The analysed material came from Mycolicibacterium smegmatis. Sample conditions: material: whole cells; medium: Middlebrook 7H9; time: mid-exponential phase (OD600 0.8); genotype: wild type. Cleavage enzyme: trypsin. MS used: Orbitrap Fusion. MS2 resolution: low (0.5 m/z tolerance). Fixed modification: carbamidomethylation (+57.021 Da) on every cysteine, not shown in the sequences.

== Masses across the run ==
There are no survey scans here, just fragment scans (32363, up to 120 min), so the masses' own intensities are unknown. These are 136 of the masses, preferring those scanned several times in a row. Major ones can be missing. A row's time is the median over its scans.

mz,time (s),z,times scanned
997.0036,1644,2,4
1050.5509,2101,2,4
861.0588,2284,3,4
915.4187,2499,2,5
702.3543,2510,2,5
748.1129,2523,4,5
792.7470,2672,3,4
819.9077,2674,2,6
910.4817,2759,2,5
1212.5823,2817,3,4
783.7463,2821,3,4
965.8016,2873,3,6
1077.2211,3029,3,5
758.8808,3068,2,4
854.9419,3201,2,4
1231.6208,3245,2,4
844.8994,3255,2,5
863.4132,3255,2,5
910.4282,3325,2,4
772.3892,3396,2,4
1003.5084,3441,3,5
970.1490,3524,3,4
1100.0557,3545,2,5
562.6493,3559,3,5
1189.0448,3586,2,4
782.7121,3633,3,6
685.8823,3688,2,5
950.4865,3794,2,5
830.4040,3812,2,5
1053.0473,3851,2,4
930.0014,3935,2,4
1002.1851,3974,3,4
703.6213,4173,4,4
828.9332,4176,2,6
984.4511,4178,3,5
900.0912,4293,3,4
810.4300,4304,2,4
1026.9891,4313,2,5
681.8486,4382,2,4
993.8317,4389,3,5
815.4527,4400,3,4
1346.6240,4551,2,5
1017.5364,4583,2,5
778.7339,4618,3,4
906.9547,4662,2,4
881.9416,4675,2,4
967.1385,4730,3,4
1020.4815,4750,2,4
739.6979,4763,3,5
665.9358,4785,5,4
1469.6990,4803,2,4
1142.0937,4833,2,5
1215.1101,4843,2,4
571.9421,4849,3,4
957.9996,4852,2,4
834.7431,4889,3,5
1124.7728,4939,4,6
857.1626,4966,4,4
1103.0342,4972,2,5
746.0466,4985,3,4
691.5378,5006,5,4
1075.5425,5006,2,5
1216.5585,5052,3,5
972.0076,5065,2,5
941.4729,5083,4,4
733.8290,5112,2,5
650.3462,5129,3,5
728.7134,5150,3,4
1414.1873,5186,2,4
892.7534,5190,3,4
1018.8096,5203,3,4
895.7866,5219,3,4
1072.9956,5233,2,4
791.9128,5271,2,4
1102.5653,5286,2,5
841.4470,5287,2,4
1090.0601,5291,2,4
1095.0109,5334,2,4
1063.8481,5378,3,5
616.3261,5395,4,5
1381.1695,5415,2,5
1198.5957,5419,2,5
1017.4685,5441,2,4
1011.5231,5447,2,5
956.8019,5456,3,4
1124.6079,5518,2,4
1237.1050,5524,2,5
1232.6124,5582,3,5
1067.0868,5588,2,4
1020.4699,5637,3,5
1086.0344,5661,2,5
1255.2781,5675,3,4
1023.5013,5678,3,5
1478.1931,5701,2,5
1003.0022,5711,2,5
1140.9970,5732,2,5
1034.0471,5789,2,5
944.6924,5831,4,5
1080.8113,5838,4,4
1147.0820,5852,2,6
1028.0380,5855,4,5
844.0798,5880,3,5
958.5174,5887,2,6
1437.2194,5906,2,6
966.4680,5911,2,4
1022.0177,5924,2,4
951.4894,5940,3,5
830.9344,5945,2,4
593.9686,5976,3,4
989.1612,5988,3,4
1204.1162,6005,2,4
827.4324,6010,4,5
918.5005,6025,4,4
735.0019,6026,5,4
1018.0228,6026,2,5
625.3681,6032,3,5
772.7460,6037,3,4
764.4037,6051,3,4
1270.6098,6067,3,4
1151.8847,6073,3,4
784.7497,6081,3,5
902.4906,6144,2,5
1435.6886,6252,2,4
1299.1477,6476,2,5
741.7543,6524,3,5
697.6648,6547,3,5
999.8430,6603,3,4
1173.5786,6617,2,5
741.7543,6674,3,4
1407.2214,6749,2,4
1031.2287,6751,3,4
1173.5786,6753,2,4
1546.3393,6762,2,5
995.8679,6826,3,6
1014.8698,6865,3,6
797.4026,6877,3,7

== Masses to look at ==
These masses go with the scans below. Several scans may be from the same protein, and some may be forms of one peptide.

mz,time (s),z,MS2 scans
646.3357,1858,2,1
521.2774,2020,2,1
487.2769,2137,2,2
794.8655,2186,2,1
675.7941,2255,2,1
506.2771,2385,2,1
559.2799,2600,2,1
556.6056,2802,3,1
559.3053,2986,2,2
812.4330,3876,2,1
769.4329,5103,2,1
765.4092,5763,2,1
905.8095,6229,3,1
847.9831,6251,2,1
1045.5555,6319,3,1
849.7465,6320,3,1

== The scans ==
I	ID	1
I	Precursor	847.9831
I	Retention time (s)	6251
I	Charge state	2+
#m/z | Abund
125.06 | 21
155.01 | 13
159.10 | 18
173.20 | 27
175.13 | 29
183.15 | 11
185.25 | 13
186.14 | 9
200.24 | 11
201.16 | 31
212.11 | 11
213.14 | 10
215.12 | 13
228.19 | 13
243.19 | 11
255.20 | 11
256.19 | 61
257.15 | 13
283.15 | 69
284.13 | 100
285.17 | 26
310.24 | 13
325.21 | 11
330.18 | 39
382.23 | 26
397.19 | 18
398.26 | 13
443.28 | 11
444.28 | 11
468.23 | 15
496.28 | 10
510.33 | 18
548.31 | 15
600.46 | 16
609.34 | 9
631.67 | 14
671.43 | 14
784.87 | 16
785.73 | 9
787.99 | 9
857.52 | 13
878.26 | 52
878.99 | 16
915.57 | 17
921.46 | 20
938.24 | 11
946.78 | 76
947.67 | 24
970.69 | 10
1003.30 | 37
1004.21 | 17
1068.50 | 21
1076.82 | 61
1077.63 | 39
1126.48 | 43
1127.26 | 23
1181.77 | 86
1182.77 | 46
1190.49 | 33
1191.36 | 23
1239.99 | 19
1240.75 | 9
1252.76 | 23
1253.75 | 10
Marked peaks: y1 +R at 175.13, y4 +GLV at 444.28, y6 +GV at 600.46, y7 +A at 671.43, y8 +W at 857.52, y9 +L at 970.69, y11 +PN at 1181.77, y12 +A at 1252.76, b2 +SL at 201.16, b3 +E at 330.18, b4 +I at 443.28, y2-H2O at 256.19, b2-H2O at 183.15, b5-H2O at 496.28, a2 at 173.20, Imm-W at 159.10, y11 M+1 at 1182.77, y12 M+1 at 1253.75
Leading candidate: SLEIAPNLWAGVGLVR
Estimated confidence: 0.99

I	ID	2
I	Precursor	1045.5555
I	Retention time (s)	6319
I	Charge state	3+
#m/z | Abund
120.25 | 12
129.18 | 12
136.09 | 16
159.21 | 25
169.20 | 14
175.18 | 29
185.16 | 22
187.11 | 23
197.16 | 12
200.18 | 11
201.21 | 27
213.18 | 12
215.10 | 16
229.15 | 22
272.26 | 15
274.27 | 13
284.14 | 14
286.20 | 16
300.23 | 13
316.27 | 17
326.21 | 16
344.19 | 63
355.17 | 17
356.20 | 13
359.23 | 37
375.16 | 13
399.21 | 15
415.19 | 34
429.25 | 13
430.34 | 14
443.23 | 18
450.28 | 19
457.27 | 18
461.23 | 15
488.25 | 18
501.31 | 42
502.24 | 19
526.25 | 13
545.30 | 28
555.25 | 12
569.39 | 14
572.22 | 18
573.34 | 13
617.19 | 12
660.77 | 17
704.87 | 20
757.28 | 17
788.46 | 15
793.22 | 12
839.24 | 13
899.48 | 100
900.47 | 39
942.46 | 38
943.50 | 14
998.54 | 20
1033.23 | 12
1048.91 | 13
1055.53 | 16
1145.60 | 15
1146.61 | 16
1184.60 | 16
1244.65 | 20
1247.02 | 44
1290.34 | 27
Marked peaks: y1 +R at 175.18, y3 +AL at 359.23, y5 +AD at 545.30, y9 at 899.48, y9++ at 450.28, y10 +V at 998.54, y11 +F at 1145.60, y12 +V at 1244.65, y24++ at 1247.02, y25++ +S at 1290.34, b2 +VE at 229.15, b3 +D at 344.19, b4 +V at 443.23, y4-NH3 at 457.27, b3-H2O at 326.21, a2 at 201.21, a4 at 415.19, Imm-W at 159.21, y9 M+1 at 900.47
Leading candidate: VEDVLSPVAAGPNLDKWVVFVPAADADALR
Estimated confidence: 0.99

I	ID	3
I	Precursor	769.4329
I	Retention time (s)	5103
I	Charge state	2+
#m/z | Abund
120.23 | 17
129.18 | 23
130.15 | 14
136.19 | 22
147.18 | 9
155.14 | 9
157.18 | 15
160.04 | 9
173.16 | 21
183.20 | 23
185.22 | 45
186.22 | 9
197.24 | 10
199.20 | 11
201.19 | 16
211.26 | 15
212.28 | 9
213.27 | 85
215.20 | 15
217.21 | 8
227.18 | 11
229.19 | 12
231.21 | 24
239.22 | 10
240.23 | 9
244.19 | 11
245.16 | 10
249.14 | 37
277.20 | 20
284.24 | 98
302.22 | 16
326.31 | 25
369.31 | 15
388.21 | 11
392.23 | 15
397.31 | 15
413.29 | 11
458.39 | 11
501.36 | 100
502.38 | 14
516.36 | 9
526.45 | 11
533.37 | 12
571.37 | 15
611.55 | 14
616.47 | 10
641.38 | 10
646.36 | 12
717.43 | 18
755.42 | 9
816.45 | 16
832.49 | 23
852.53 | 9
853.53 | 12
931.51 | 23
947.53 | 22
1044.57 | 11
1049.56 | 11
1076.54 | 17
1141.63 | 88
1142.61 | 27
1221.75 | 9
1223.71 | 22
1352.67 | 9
Marked peaks: y5 at 501.36, y6 +D at 616.47, y7 +T at 717.43, y8 +V at 816.45, y9 +D at 931.51, y10 +L at 1044.57, y11 +P at 1141.63, y11++ at 571.37, b2 +VL at 213.27, b3 +A at 284.24, b4 +L at 397.31, b12 at 1221.75, y1-H2O at 157.18, y2-NH3 at 229.19, a2 at 185.22, a4 at 369.31, y5 M+1 at 502.38, y11 M+1 at 1142.61
Leading candidate: VLALPLDVTDPSAAR
Estimated confidence: 0.99

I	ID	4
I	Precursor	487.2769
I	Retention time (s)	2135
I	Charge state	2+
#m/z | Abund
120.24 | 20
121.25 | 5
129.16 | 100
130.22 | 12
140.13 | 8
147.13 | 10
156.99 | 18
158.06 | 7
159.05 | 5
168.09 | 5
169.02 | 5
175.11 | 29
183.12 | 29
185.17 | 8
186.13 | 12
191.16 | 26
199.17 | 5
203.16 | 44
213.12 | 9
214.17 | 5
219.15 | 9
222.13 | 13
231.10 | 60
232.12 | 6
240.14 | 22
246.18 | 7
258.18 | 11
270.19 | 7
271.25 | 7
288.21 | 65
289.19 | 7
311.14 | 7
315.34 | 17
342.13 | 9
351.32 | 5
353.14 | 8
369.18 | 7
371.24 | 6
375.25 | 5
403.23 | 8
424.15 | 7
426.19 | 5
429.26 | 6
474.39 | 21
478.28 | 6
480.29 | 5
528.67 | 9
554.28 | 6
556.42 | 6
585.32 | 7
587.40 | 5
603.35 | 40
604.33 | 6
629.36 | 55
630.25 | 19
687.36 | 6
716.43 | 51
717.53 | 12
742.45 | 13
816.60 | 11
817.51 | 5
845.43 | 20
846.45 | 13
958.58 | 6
Marked peaks: y1 +R at 175.11, y2 +I at 288.21, y3 +W at 474.39, y4 +E at 603.35, y5 +I at 716.43, b2 +EK at 258.18, b3 +I at 371.24, y2-H2O at 270.19, y2-NH3 at 271.25, y4-H2O at 585.32, b2-H2O at 240.14, prec-H2O++ at 478.28, y4 M+1 at 604.33, y5 M+1 at 717.53
Leading candidate: EKIEWIR
Estimated confidence: 0.98

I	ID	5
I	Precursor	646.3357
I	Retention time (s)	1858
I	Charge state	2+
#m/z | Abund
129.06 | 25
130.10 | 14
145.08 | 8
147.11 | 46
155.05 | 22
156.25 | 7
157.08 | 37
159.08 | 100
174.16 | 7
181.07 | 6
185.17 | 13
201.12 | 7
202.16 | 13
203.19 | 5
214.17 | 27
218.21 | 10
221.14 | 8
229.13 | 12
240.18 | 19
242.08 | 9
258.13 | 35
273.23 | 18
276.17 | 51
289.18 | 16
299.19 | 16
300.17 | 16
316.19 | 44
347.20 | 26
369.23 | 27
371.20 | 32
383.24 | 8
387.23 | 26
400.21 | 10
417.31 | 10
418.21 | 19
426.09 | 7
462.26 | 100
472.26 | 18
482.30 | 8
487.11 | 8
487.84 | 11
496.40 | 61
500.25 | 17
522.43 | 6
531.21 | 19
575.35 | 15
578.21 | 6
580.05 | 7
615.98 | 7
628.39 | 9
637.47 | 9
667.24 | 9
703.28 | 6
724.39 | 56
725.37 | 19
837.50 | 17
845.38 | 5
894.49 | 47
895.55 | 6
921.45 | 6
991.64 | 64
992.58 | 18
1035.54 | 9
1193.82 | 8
Marked peaks: y1 +K at 147.11, y2 +A at 218.21, y3 +A at 289.18, y4 +Q at 417.31, y6 +SY at 667.24, y7 +G at 724.39, y8 +I at 837.50, y9 +G at 894.49, y10 +P at 991.64, y10++ at 496.40, b2 +VG at 157.08, b3 +G at 214.17, y2-NH3 at 201.12, y4-NH3 at 400.21, a4 at 273.23, a2 or y1-H2O at 129.06, prec-H2O++ at 637.47, y7 M+1 at 725.37, y9 M+1 at 895.55, y10 M+1 at 992.58
Leading candidate: VGGSPGIGSYQAAK
Estimated confidence: 0.99

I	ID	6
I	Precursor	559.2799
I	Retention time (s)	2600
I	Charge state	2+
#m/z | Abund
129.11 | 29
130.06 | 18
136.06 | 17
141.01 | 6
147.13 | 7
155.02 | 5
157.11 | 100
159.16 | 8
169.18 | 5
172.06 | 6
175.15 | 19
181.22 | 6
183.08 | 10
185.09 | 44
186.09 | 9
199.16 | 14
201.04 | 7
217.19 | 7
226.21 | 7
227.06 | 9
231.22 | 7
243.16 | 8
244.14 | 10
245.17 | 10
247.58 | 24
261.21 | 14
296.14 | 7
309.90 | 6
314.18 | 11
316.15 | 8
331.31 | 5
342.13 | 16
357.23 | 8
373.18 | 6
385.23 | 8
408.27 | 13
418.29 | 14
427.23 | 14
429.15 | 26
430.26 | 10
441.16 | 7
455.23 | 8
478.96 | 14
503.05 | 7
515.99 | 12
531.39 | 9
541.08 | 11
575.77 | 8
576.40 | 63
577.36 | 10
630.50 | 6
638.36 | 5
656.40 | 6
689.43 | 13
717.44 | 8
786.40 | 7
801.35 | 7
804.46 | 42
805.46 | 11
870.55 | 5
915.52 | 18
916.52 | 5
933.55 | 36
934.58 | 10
Marked peaks: y1 +K at 147.13, y2 +N at 261.21, y3 +F at 408.27, y5 +PA at 576.40, y6 +I at 689.43, y7 +D at 804.46, y8 +E at 933.55, y9++ +P at 515.99, b2 +SP at 185.09, b3 +E at 314.18, b4 +D at 429.15, y1-H2O at 129.11, y2-H2O at 243.16, y2-NH3 at 244.14, y7-H2O at 786.40, y8-H2O at 915.52, b3-H2O at 296.14, a2 at 157.11, b4 M+1 at 430.26, y5 M+1 at 577.36, y7 M+1 at 805.46, y8 M+1 at 934.58
Leading candidate: SPEDIPAFNK
Estimated confidence: 0.99

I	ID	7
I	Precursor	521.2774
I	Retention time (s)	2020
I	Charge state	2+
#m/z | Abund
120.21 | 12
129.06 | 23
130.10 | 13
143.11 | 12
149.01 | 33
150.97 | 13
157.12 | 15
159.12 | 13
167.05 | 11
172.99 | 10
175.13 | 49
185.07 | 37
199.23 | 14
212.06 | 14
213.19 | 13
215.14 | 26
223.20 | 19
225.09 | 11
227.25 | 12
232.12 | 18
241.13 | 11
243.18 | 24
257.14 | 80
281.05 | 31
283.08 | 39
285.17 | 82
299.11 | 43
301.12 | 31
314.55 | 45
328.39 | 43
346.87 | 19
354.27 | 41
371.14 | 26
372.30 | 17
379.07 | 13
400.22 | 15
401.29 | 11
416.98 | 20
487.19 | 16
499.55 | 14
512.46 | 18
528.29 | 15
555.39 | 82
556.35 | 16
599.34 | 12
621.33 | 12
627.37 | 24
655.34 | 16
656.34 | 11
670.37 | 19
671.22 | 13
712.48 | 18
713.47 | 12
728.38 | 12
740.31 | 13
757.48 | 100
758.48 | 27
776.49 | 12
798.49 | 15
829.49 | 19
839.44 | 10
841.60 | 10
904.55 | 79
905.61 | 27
Marked peaks: y1 +R at 175.13, y3 +PV at 371.14, y5 +AL at 555.39, y6 +D at 670.37, y7 +S at 757.48, y8 +F at 904.55, b2 +HF at 285.17, b4 +SD at 487.19, y1-H2O at 157.12, a2 at 257.14, b3-H2O or y3-NH3 at 354.27, prec-H2O++ at 512.46, Imm-F at 120.21, y5 M+1 at 556.35, y7 M+1 at 758.48, y8 M+1 at 905.61
Leading candidate: HFSDALPVR
Estimated confidence: 0.99

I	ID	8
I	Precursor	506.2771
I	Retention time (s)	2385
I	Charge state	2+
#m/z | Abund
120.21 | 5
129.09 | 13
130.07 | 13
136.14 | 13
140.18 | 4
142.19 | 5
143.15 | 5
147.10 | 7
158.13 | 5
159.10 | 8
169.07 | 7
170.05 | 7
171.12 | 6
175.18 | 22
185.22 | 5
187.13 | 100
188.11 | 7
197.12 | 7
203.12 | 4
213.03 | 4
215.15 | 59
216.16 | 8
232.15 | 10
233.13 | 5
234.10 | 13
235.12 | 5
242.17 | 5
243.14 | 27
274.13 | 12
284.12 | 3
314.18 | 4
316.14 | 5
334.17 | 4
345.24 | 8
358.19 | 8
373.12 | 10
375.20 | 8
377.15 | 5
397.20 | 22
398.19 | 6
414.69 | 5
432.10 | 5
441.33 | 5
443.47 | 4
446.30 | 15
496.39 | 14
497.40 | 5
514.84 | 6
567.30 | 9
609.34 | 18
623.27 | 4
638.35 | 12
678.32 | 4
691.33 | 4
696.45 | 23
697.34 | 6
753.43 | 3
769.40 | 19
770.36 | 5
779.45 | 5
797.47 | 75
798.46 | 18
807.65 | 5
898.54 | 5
Marked peaks: y1 +R at 175.18, y3 +SL at 375.20, y4 +A at 446.30, y5 +Y at 609.34, y6 +S at 696.45, y7 +T at 797.47, b2 +TL at 215.15, b3 +T at 316.14, y1-NH3 at 158.13, y3-NH3 at 358.19, y6-H2O at 678.32, y7-H2O at 779.45, b2-H2O at 197.12, a2 at 187.13, Imm-Y at 136.14, y6 M+1 at 697.34, y7 M+1 at 798.46
Leading candidate: TLTSYASLR
Estimated confidence: 0.99

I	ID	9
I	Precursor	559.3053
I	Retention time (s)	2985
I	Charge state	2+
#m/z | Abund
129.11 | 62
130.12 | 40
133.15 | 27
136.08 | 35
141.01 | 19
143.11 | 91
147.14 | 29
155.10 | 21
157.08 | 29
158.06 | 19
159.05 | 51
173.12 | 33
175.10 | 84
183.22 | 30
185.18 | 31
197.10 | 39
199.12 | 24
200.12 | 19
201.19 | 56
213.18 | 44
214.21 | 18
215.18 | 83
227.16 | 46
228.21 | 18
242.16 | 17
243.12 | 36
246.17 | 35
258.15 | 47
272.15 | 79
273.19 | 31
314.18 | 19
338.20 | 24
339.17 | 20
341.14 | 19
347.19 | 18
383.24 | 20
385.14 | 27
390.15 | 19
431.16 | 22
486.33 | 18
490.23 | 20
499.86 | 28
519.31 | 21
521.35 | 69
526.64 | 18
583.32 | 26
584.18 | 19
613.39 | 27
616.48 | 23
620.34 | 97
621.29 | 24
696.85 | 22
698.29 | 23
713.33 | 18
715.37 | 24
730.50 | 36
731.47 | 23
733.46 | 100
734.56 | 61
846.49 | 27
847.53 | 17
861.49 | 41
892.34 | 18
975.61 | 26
Marked peaks: y1 +R at 175.10, y4 +QMS at 521.35, y5 +V at 620.34, y6 +L at 733.46, y7 +I at 846.49, y8 +E at 975.61, b2 +AA at 143.11, b3 +E at 272.15, b4 +I at 385.14, y1-H2O at 157.08, y6-H2O at 715.37, y5 M+1 at 621.29, y6 M+1 at 734.56, y7 M+1 at 847.53
Leading candidate: AAEILVQMSR
Estimated confidence: 0.99

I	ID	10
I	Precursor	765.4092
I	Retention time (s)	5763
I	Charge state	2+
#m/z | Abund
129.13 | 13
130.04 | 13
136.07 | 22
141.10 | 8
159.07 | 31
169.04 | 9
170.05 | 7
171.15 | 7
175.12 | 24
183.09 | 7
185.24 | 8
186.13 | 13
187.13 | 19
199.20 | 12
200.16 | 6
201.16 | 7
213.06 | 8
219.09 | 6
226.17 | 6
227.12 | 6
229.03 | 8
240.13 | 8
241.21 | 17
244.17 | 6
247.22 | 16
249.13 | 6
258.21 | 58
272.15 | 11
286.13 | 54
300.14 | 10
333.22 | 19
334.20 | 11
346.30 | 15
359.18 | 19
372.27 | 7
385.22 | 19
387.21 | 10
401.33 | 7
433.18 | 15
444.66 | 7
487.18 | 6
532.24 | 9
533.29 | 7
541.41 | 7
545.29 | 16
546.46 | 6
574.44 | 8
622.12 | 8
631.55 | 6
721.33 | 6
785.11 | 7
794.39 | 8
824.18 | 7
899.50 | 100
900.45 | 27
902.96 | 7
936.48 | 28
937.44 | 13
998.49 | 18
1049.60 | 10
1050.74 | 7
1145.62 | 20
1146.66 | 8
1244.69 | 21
Against scan 2, this peptide measures about 1604.84 Da lighter. Recurring here: that scan's y1, y3, y5, y9, y10, y11 and y12.
Marked peaks: y1 +R at 175.12, y3 +AL at 359.18, y5 +AD at 545.29, y9 at 899.50, y10 +V at 998.49, y11 +F at 1145.62, y12 +V at 1244.69, b2 +WV at 286.13, b3 +V at 385.22, b4 +F at 532.24, b5 +V at 631.55, a2 at 258.21, y5 M+1 at 546.46, y9 M+1 at 900.45, y11 M+1 at 1146.66
Leading candidate: WVVFVPAADADALR
Estimated confidence: 0.99

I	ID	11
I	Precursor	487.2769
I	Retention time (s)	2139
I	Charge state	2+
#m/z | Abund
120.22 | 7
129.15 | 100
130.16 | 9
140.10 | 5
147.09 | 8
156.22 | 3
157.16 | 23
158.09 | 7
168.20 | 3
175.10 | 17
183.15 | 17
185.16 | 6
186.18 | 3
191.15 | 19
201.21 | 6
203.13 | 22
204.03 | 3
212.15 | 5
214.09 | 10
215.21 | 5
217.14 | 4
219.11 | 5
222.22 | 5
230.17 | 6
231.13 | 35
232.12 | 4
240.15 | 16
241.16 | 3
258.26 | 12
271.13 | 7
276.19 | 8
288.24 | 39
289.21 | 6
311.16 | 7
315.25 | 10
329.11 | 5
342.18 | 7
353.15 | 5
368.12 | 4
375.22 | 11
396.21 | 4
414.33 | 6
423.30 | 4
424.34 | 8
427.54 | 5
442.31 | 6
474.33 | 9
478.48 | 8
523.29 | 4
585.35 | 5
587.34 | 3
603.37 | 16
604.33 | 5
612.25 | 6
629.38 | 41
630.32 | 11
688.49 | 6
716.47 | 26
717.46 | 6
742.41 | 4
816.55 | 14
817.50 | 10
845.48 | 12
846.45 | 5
Same precursor as scan 4 and at about the same time. Recurring here: that scan's b2, y1, y2, y3, y4 and y5.
Marked peaks: y1 +R at 175.10, y2 +I at 288.24, y3 +W at 474.33, y4 +E at 603.37, y5 +I at 716.47, b2 +EK at 258.26, y1-H2O at 157.16, y4-H2O at 585.35, b2-H2O at 240.15, a2 at 230.17, y4 M+1 at 604.33, y5 M+1 at 717.46
Leading candidate: EKIEWIR
Estimated confidence: 0.95

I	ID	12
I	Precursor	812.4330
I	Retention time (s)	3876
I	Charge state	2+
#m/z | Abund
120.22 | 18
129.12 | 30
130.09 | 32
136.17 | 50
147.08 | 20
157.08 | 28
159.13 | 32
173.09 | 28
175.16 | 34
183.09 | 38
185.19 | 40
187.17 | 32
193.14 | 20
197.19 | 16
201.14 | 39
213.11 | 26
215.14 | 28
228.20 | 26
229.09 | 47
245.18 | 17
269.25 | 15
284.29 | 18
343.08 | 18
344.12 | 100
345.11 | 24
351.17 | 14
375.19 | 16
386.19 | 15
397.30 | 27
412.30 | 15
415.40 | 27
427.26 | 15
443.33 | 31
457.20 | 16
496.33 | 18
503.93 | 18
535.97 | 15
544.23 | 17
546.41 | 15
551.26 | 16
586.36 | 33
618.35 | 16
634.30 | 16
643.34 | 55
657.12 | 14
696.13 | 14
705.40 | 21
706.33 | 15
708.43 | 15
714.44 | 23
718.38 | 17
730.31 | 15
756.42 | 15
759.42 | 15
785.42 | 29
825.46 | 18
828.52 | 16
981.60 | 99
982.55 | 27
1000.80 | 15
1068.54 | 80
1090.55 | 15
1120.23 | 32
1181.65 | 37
Marked peaks: y1 +K at 147.08, y3 +LD at 375.19, y5 +PN at 586.36, y7 +AG at 714.44, y8 +A at 785.42, y10 +PV at 981.60, y11 +S at 1068.54, y12 +L at 1181.65, b2 +VE at 229.09, b3 +D at 344.12, y1-H2O at 129.12, y1-NH3 at 130.09, a2 at 201.14, y6 or b6 at 643.34, y10 M+1 at 982.55
Leading candidate: VEDVLSPVAAGPNLDK
Estimated confidence: 0.99

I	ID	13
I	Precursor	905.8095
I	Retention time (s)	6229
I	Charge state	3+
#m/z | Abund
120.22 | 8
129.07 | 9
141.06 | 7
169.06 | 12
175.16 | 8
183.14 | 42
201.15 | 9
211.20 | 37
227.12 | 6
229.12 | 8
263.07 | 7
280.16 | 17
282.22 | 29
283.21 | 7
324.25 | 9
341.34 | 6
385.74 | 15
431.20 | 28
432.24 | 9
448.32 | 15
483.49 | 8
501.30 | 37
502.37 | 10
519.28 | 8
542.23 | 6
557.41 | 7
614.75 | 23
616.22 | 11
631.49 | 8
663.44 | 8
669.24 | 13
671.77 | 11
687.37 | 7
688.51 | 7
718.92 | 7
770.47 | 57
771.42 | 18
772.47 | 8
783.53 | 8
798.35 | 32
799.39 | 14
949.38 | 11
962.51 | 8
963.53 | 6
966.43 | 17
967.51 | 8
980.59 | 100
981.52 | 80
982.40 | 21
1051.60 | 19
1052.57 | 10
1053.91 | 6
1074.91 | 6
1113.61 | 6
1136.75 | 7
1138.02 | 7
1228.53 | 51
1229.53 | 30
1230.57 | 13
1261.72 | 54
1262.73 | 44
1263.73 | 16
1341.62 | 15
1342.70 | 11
Marked peaks: y1 +R at 175.16, y5 at 501.30, y6 +D at 616.22, y8 +PG at 770.47, y8++ at 385.74, y10 +PI at 980.59, y11 +A at 1051.60, y13 +PL at 1261.72, y13++ at 631.49, b3 +AAH at 280.16, b3++ at 141.06, b6 +PYE at 669.24, b7 +E at 798.35, b8++ +P at 448.32, b9 +A at 966.43, b10 +F at 1113.61, b10++ at 557.41, b11 +D at 1228.53, b11++ at 614.75, b12 +I at 1341.62, y10-H2O at 962.51, b13-H2O++ at 718.92, Imm-F at 120.22, y5 M+1 at 502.37, y8 M+1 at 771.42, b7 M+1 at 799.39, b9 M+1 at 967.51, y10 M+1 at 981.52, y11 M+1 at 1052.57, b11 M+1 at 1229.53, y13 M+1 at 1262.73, b12 M+1 at 1342.70
Leading candidate: AAHPYEEPAFDILPLAPIPGDVGIGR
Estimated confidence: 0.99

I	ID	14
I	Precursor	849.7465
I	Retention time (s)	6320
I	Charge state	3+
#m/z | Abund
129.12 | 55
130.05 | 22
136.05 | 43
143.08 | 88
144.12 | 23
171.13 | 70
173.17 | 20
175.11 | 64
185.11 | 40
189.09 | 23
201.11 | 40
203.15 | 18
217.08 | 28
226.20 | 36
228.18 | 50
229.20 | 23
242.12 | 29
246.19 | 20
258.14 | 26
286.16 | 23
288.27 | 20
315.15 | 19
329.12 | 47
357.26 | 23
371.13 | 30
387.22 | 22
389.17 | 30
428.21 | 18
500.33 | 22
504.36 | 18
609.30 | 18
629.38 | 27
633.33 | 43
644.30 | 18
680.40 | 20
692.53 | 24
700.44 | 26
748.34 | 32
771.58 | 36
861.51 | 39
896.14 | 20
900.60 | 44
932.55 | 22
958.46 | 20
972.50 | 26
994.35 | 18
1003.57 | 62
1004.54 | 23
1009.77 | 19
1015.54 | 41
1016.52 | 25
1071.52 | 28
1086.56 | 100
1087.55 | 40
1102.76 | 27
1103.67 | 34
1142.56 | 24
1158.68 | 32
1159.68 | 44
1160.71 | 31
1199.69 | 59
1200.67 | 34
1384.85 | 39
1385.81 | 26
Marked peaks: y1 +R at 175.11, y4 +ETV at 504.36, y5 +E at 633.33, y6 +D at 748.34, y7 +L at 861.51, y8 +A at 932.55, y9 +A at 1003.57, b2 +DT at 217.08, b17++ at 900.60, y3-H2O at 357.26, b3-H2O at 286.16, b10-H2O at 1071.52, a2 at 189.09, y9 M+1 at 1004.54
Leading candidate: DTSEEAWAQADKLVAALDEETVR
Estimated confidence: 0.90

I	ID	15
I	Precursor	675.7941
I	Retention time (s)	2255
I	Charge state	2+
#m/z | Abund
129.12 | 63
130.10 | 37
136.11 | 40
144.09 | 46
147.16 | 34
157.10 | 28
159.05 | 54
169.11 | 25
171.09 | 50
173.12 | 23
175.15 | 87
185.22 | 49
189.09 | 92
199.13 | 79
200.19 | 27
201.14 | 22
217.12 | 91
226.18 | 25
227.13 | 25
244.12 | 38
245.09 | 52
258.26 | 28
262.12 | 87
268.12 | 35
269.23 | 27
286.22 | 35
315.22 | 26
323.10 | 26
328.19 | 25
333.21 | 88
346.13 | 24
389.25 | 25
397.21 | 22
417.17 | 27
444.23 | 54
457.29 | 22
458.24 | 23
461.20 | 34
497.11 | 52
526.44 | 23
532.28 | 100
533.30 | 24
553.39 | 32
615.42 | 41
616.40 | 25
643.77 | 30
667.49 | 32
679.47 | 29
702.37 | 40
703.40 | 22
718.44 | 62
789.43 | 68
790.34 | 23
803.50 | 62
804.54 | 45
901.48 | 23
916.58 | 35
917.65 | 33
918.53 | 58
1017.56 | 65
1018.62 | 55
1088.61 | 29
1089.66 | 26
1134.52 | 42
Marked peaks: y1 +K at 147.16, y2 +D at 262.12, y3 +A at 333.21, y4 +Q at 461.20, y5 +A at 532.28, y6 +W at 718.44, y7 +A at 789.43, y8 +E at 918.53, y10 +SE at 1134.52, b2 +DT at 217.12, y1-H2O at 129.12, y3-H2O at 315.22, y8-NH3 at 901.48, b2-H2O at 199.13, b3-H2O at 286.22, a2 at 189.09, Imm-W at 159.05, y5 M+1 at 533.30, y7 M+1 at 790.34
Leading candidate: DTSEEAWAQADK
Estimated confidence: 0.99

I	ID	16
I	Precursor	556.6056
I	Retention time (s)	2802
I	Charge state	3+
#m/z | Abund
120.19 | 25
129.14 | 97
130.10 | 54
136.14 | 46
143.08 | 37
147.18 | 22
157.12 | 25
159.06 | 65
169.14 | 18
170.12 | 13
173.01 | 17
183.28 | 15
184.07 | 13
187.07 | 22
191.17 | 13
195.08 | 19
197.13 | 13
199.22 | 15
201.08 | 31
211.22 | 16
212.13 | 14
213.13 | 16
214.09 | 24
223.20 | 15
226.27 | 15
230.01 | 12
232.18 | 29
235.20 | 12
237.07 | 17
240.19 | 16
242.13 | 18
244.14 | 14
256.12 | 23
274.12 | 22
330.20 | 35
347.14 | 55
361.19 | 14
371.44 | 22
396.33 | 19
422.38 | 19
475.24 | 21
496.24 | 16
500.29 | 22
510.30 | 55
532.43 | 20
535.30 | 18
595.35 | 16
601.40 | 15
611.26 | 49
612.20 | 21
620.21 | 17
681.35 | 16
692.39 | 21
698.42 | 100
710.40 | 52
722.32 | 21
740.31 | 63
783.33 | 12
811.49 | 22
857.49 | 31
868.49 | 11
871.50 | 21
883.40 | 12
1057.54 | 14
Marked peaks: y3 +GDR at 347.14, y4 +Y at 510.30, y5 +T at 611.26, y6 +E at 740.31, y7 +A at 811.49, b2 +KP at 226.27, b6 at 595.35, b7 +D at 710.40, b8 +F at 857.49, b10 +AE at 1057.54, y1-H2O at 157.12, y3-NH3 at 330.20, b7-H2O at 692.39, y6-H2O or y13++ at 722.32, Imm-F at 120.19, Imm-Y at 136.14, y5 M+1 at 612.20
Leading candidate: KPGQLADFAETYGDR
Estimated confidence: 0.99

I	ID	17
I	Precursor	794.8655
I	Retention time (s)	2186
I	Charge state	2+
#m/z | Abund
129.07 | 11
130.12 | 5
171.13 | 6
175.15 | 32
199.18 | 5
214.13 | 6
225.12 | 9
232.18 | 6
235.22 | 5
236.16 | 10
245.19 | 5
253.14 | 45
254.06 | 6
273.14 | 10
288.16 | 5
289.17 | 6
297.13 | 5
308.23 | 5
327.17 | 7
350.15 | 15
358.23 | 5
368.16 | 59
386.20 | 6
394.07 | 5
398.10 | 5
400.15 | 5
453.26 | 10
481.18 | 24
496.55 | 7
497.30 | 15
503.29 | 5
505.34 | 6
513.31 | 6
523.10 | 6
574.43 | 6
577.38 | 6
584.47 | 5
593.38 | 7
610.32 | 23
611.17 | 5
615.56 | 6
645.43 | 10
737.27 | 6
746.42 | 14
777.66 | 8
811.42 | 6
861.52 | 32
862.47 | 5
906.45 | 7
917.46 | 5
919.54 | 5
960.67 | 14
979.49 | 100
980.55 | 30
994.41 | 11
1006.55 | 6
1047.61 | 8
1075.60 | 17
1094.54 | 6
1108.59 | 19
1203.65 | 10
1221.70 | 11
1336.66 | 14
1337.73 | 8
Marked peaks: y1 +R at 175.15, y7 at 811.42, y9 +PA at 979.49, y10 +E at 1108.59, y11 +L at 1221.70, y12 +D at 1336.66, b2 +DH at 253.14, b3 +D at 368.16, b4 +L at 481.18, b5 +E at 610.32, y2-NH3 at 273.14, y11-H2O at 1203.65, b2-H2O at 235.22, b3-H2O at 350.15, a2 at 225.12, a4 at 453.26, b5 M+1 at 611.17, y9 M+1 at 980.55, y12 M+1 at 1337.73
Leading candidate: DHDLEPAGTYTVDR
Estimated confidence: 0.99

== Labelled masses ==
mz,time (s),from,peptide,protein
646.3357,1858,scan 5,VGGSPGIGSYQAAK,Short-chain dehydrogenase/reductase SDR (I7GAX5)
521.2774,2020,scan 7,HFSDALPVR,GTP cyclohydrolase 1 type 2 homolog (I7FPL7)
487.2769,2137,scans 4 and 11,EKIEWIR,Alkanesulfonate monooxygenase (I7G721)
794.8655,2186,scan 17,DHDLEPAGTYTVDR,"Intracellular protease, PfpI family protein (A0QPV9)"
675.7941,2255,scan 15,DTSEEAWAQADK,Alkanesulfonate monooxygenase (I7G721)
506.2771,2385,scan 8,TLTSYASLR,"Intracellular protease, PfpI family protein (A0QPV9)"
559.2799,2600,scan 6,SPEDIPAFNK,"Intracellular protease, PfpI family protein (A0QPV9)"
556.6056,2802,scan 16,KPGQLADFAETYGDR,Short-chain dehydrogenase/reductase SDR (I7GAX5)
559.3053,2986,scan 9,AAEILVQMSR,Short-chain dehydrogenase/reductase SDR (I7GAX5)
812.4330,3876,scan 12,VEDVLSPVAAGPNLDK,GTP cyclohydrolase 1 type 2 homolog (I7FPL7)
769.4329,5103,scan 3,VLALPLDVTDPSAAR,Short-chain dehydrogenase/reductase SDR (I7GAX5)
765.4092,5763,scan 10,WVVFVPAADADALR,GTP cyclohydrolase 1 type 2 homolog (I7FPL7)
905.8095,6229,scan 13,AAHPYEEPAFDILPLAPIPGDVGIGR,GTP cyclohydrolase 1 type 2 homolog (I7FPL7)
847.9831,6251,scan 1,SLEIAPNLWAGVGLVR,Alkanesulfonate monooxygenase (I7G721)
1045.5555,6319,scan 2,VEDVLSPVAAGPNLDKWVVFVPAADADALR,GTP cyclohydrolase 1 type 2 homolog (I7FPL7)
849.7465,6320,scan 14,DTSEEAWAQADKLVAALDEETVR,Alkanesulfonate monooxygenase (I7G721)

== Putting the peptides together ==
- Scans 1, 4, 11, 14 and 15: 4 peptides of Alkanesulfonate monooxygenase (MSMEI_2588, I7G721). These scans cover residues 213-219, 241-263 and 298-313 of its 389 residues.
- Scans 2, 7, 10, 12 and 13: 5 peptides of GTP cyclohydrolase 1 type 2 homolog (MSMEI_4206, I7FPL7). These scans cover residues 126-155, 224-249 and 356-364 of its 383 residues.
- Scans 3, 5, 9 and 16: 4 peptides of Short-chain dehydrogenase/reductase SDR (MSMEI_3216, I7GAX5). These scans cover residues 38-67, 143-156 and 227-236 of its 294 residues.
- Scans 6, 8 and 17: 3 peptides of Intracellular protease, PfpI family protein (MSMEG_0536, A0QPV9). These scans cover residues 51-64, 129-137 and 163-172 of its 188 residues.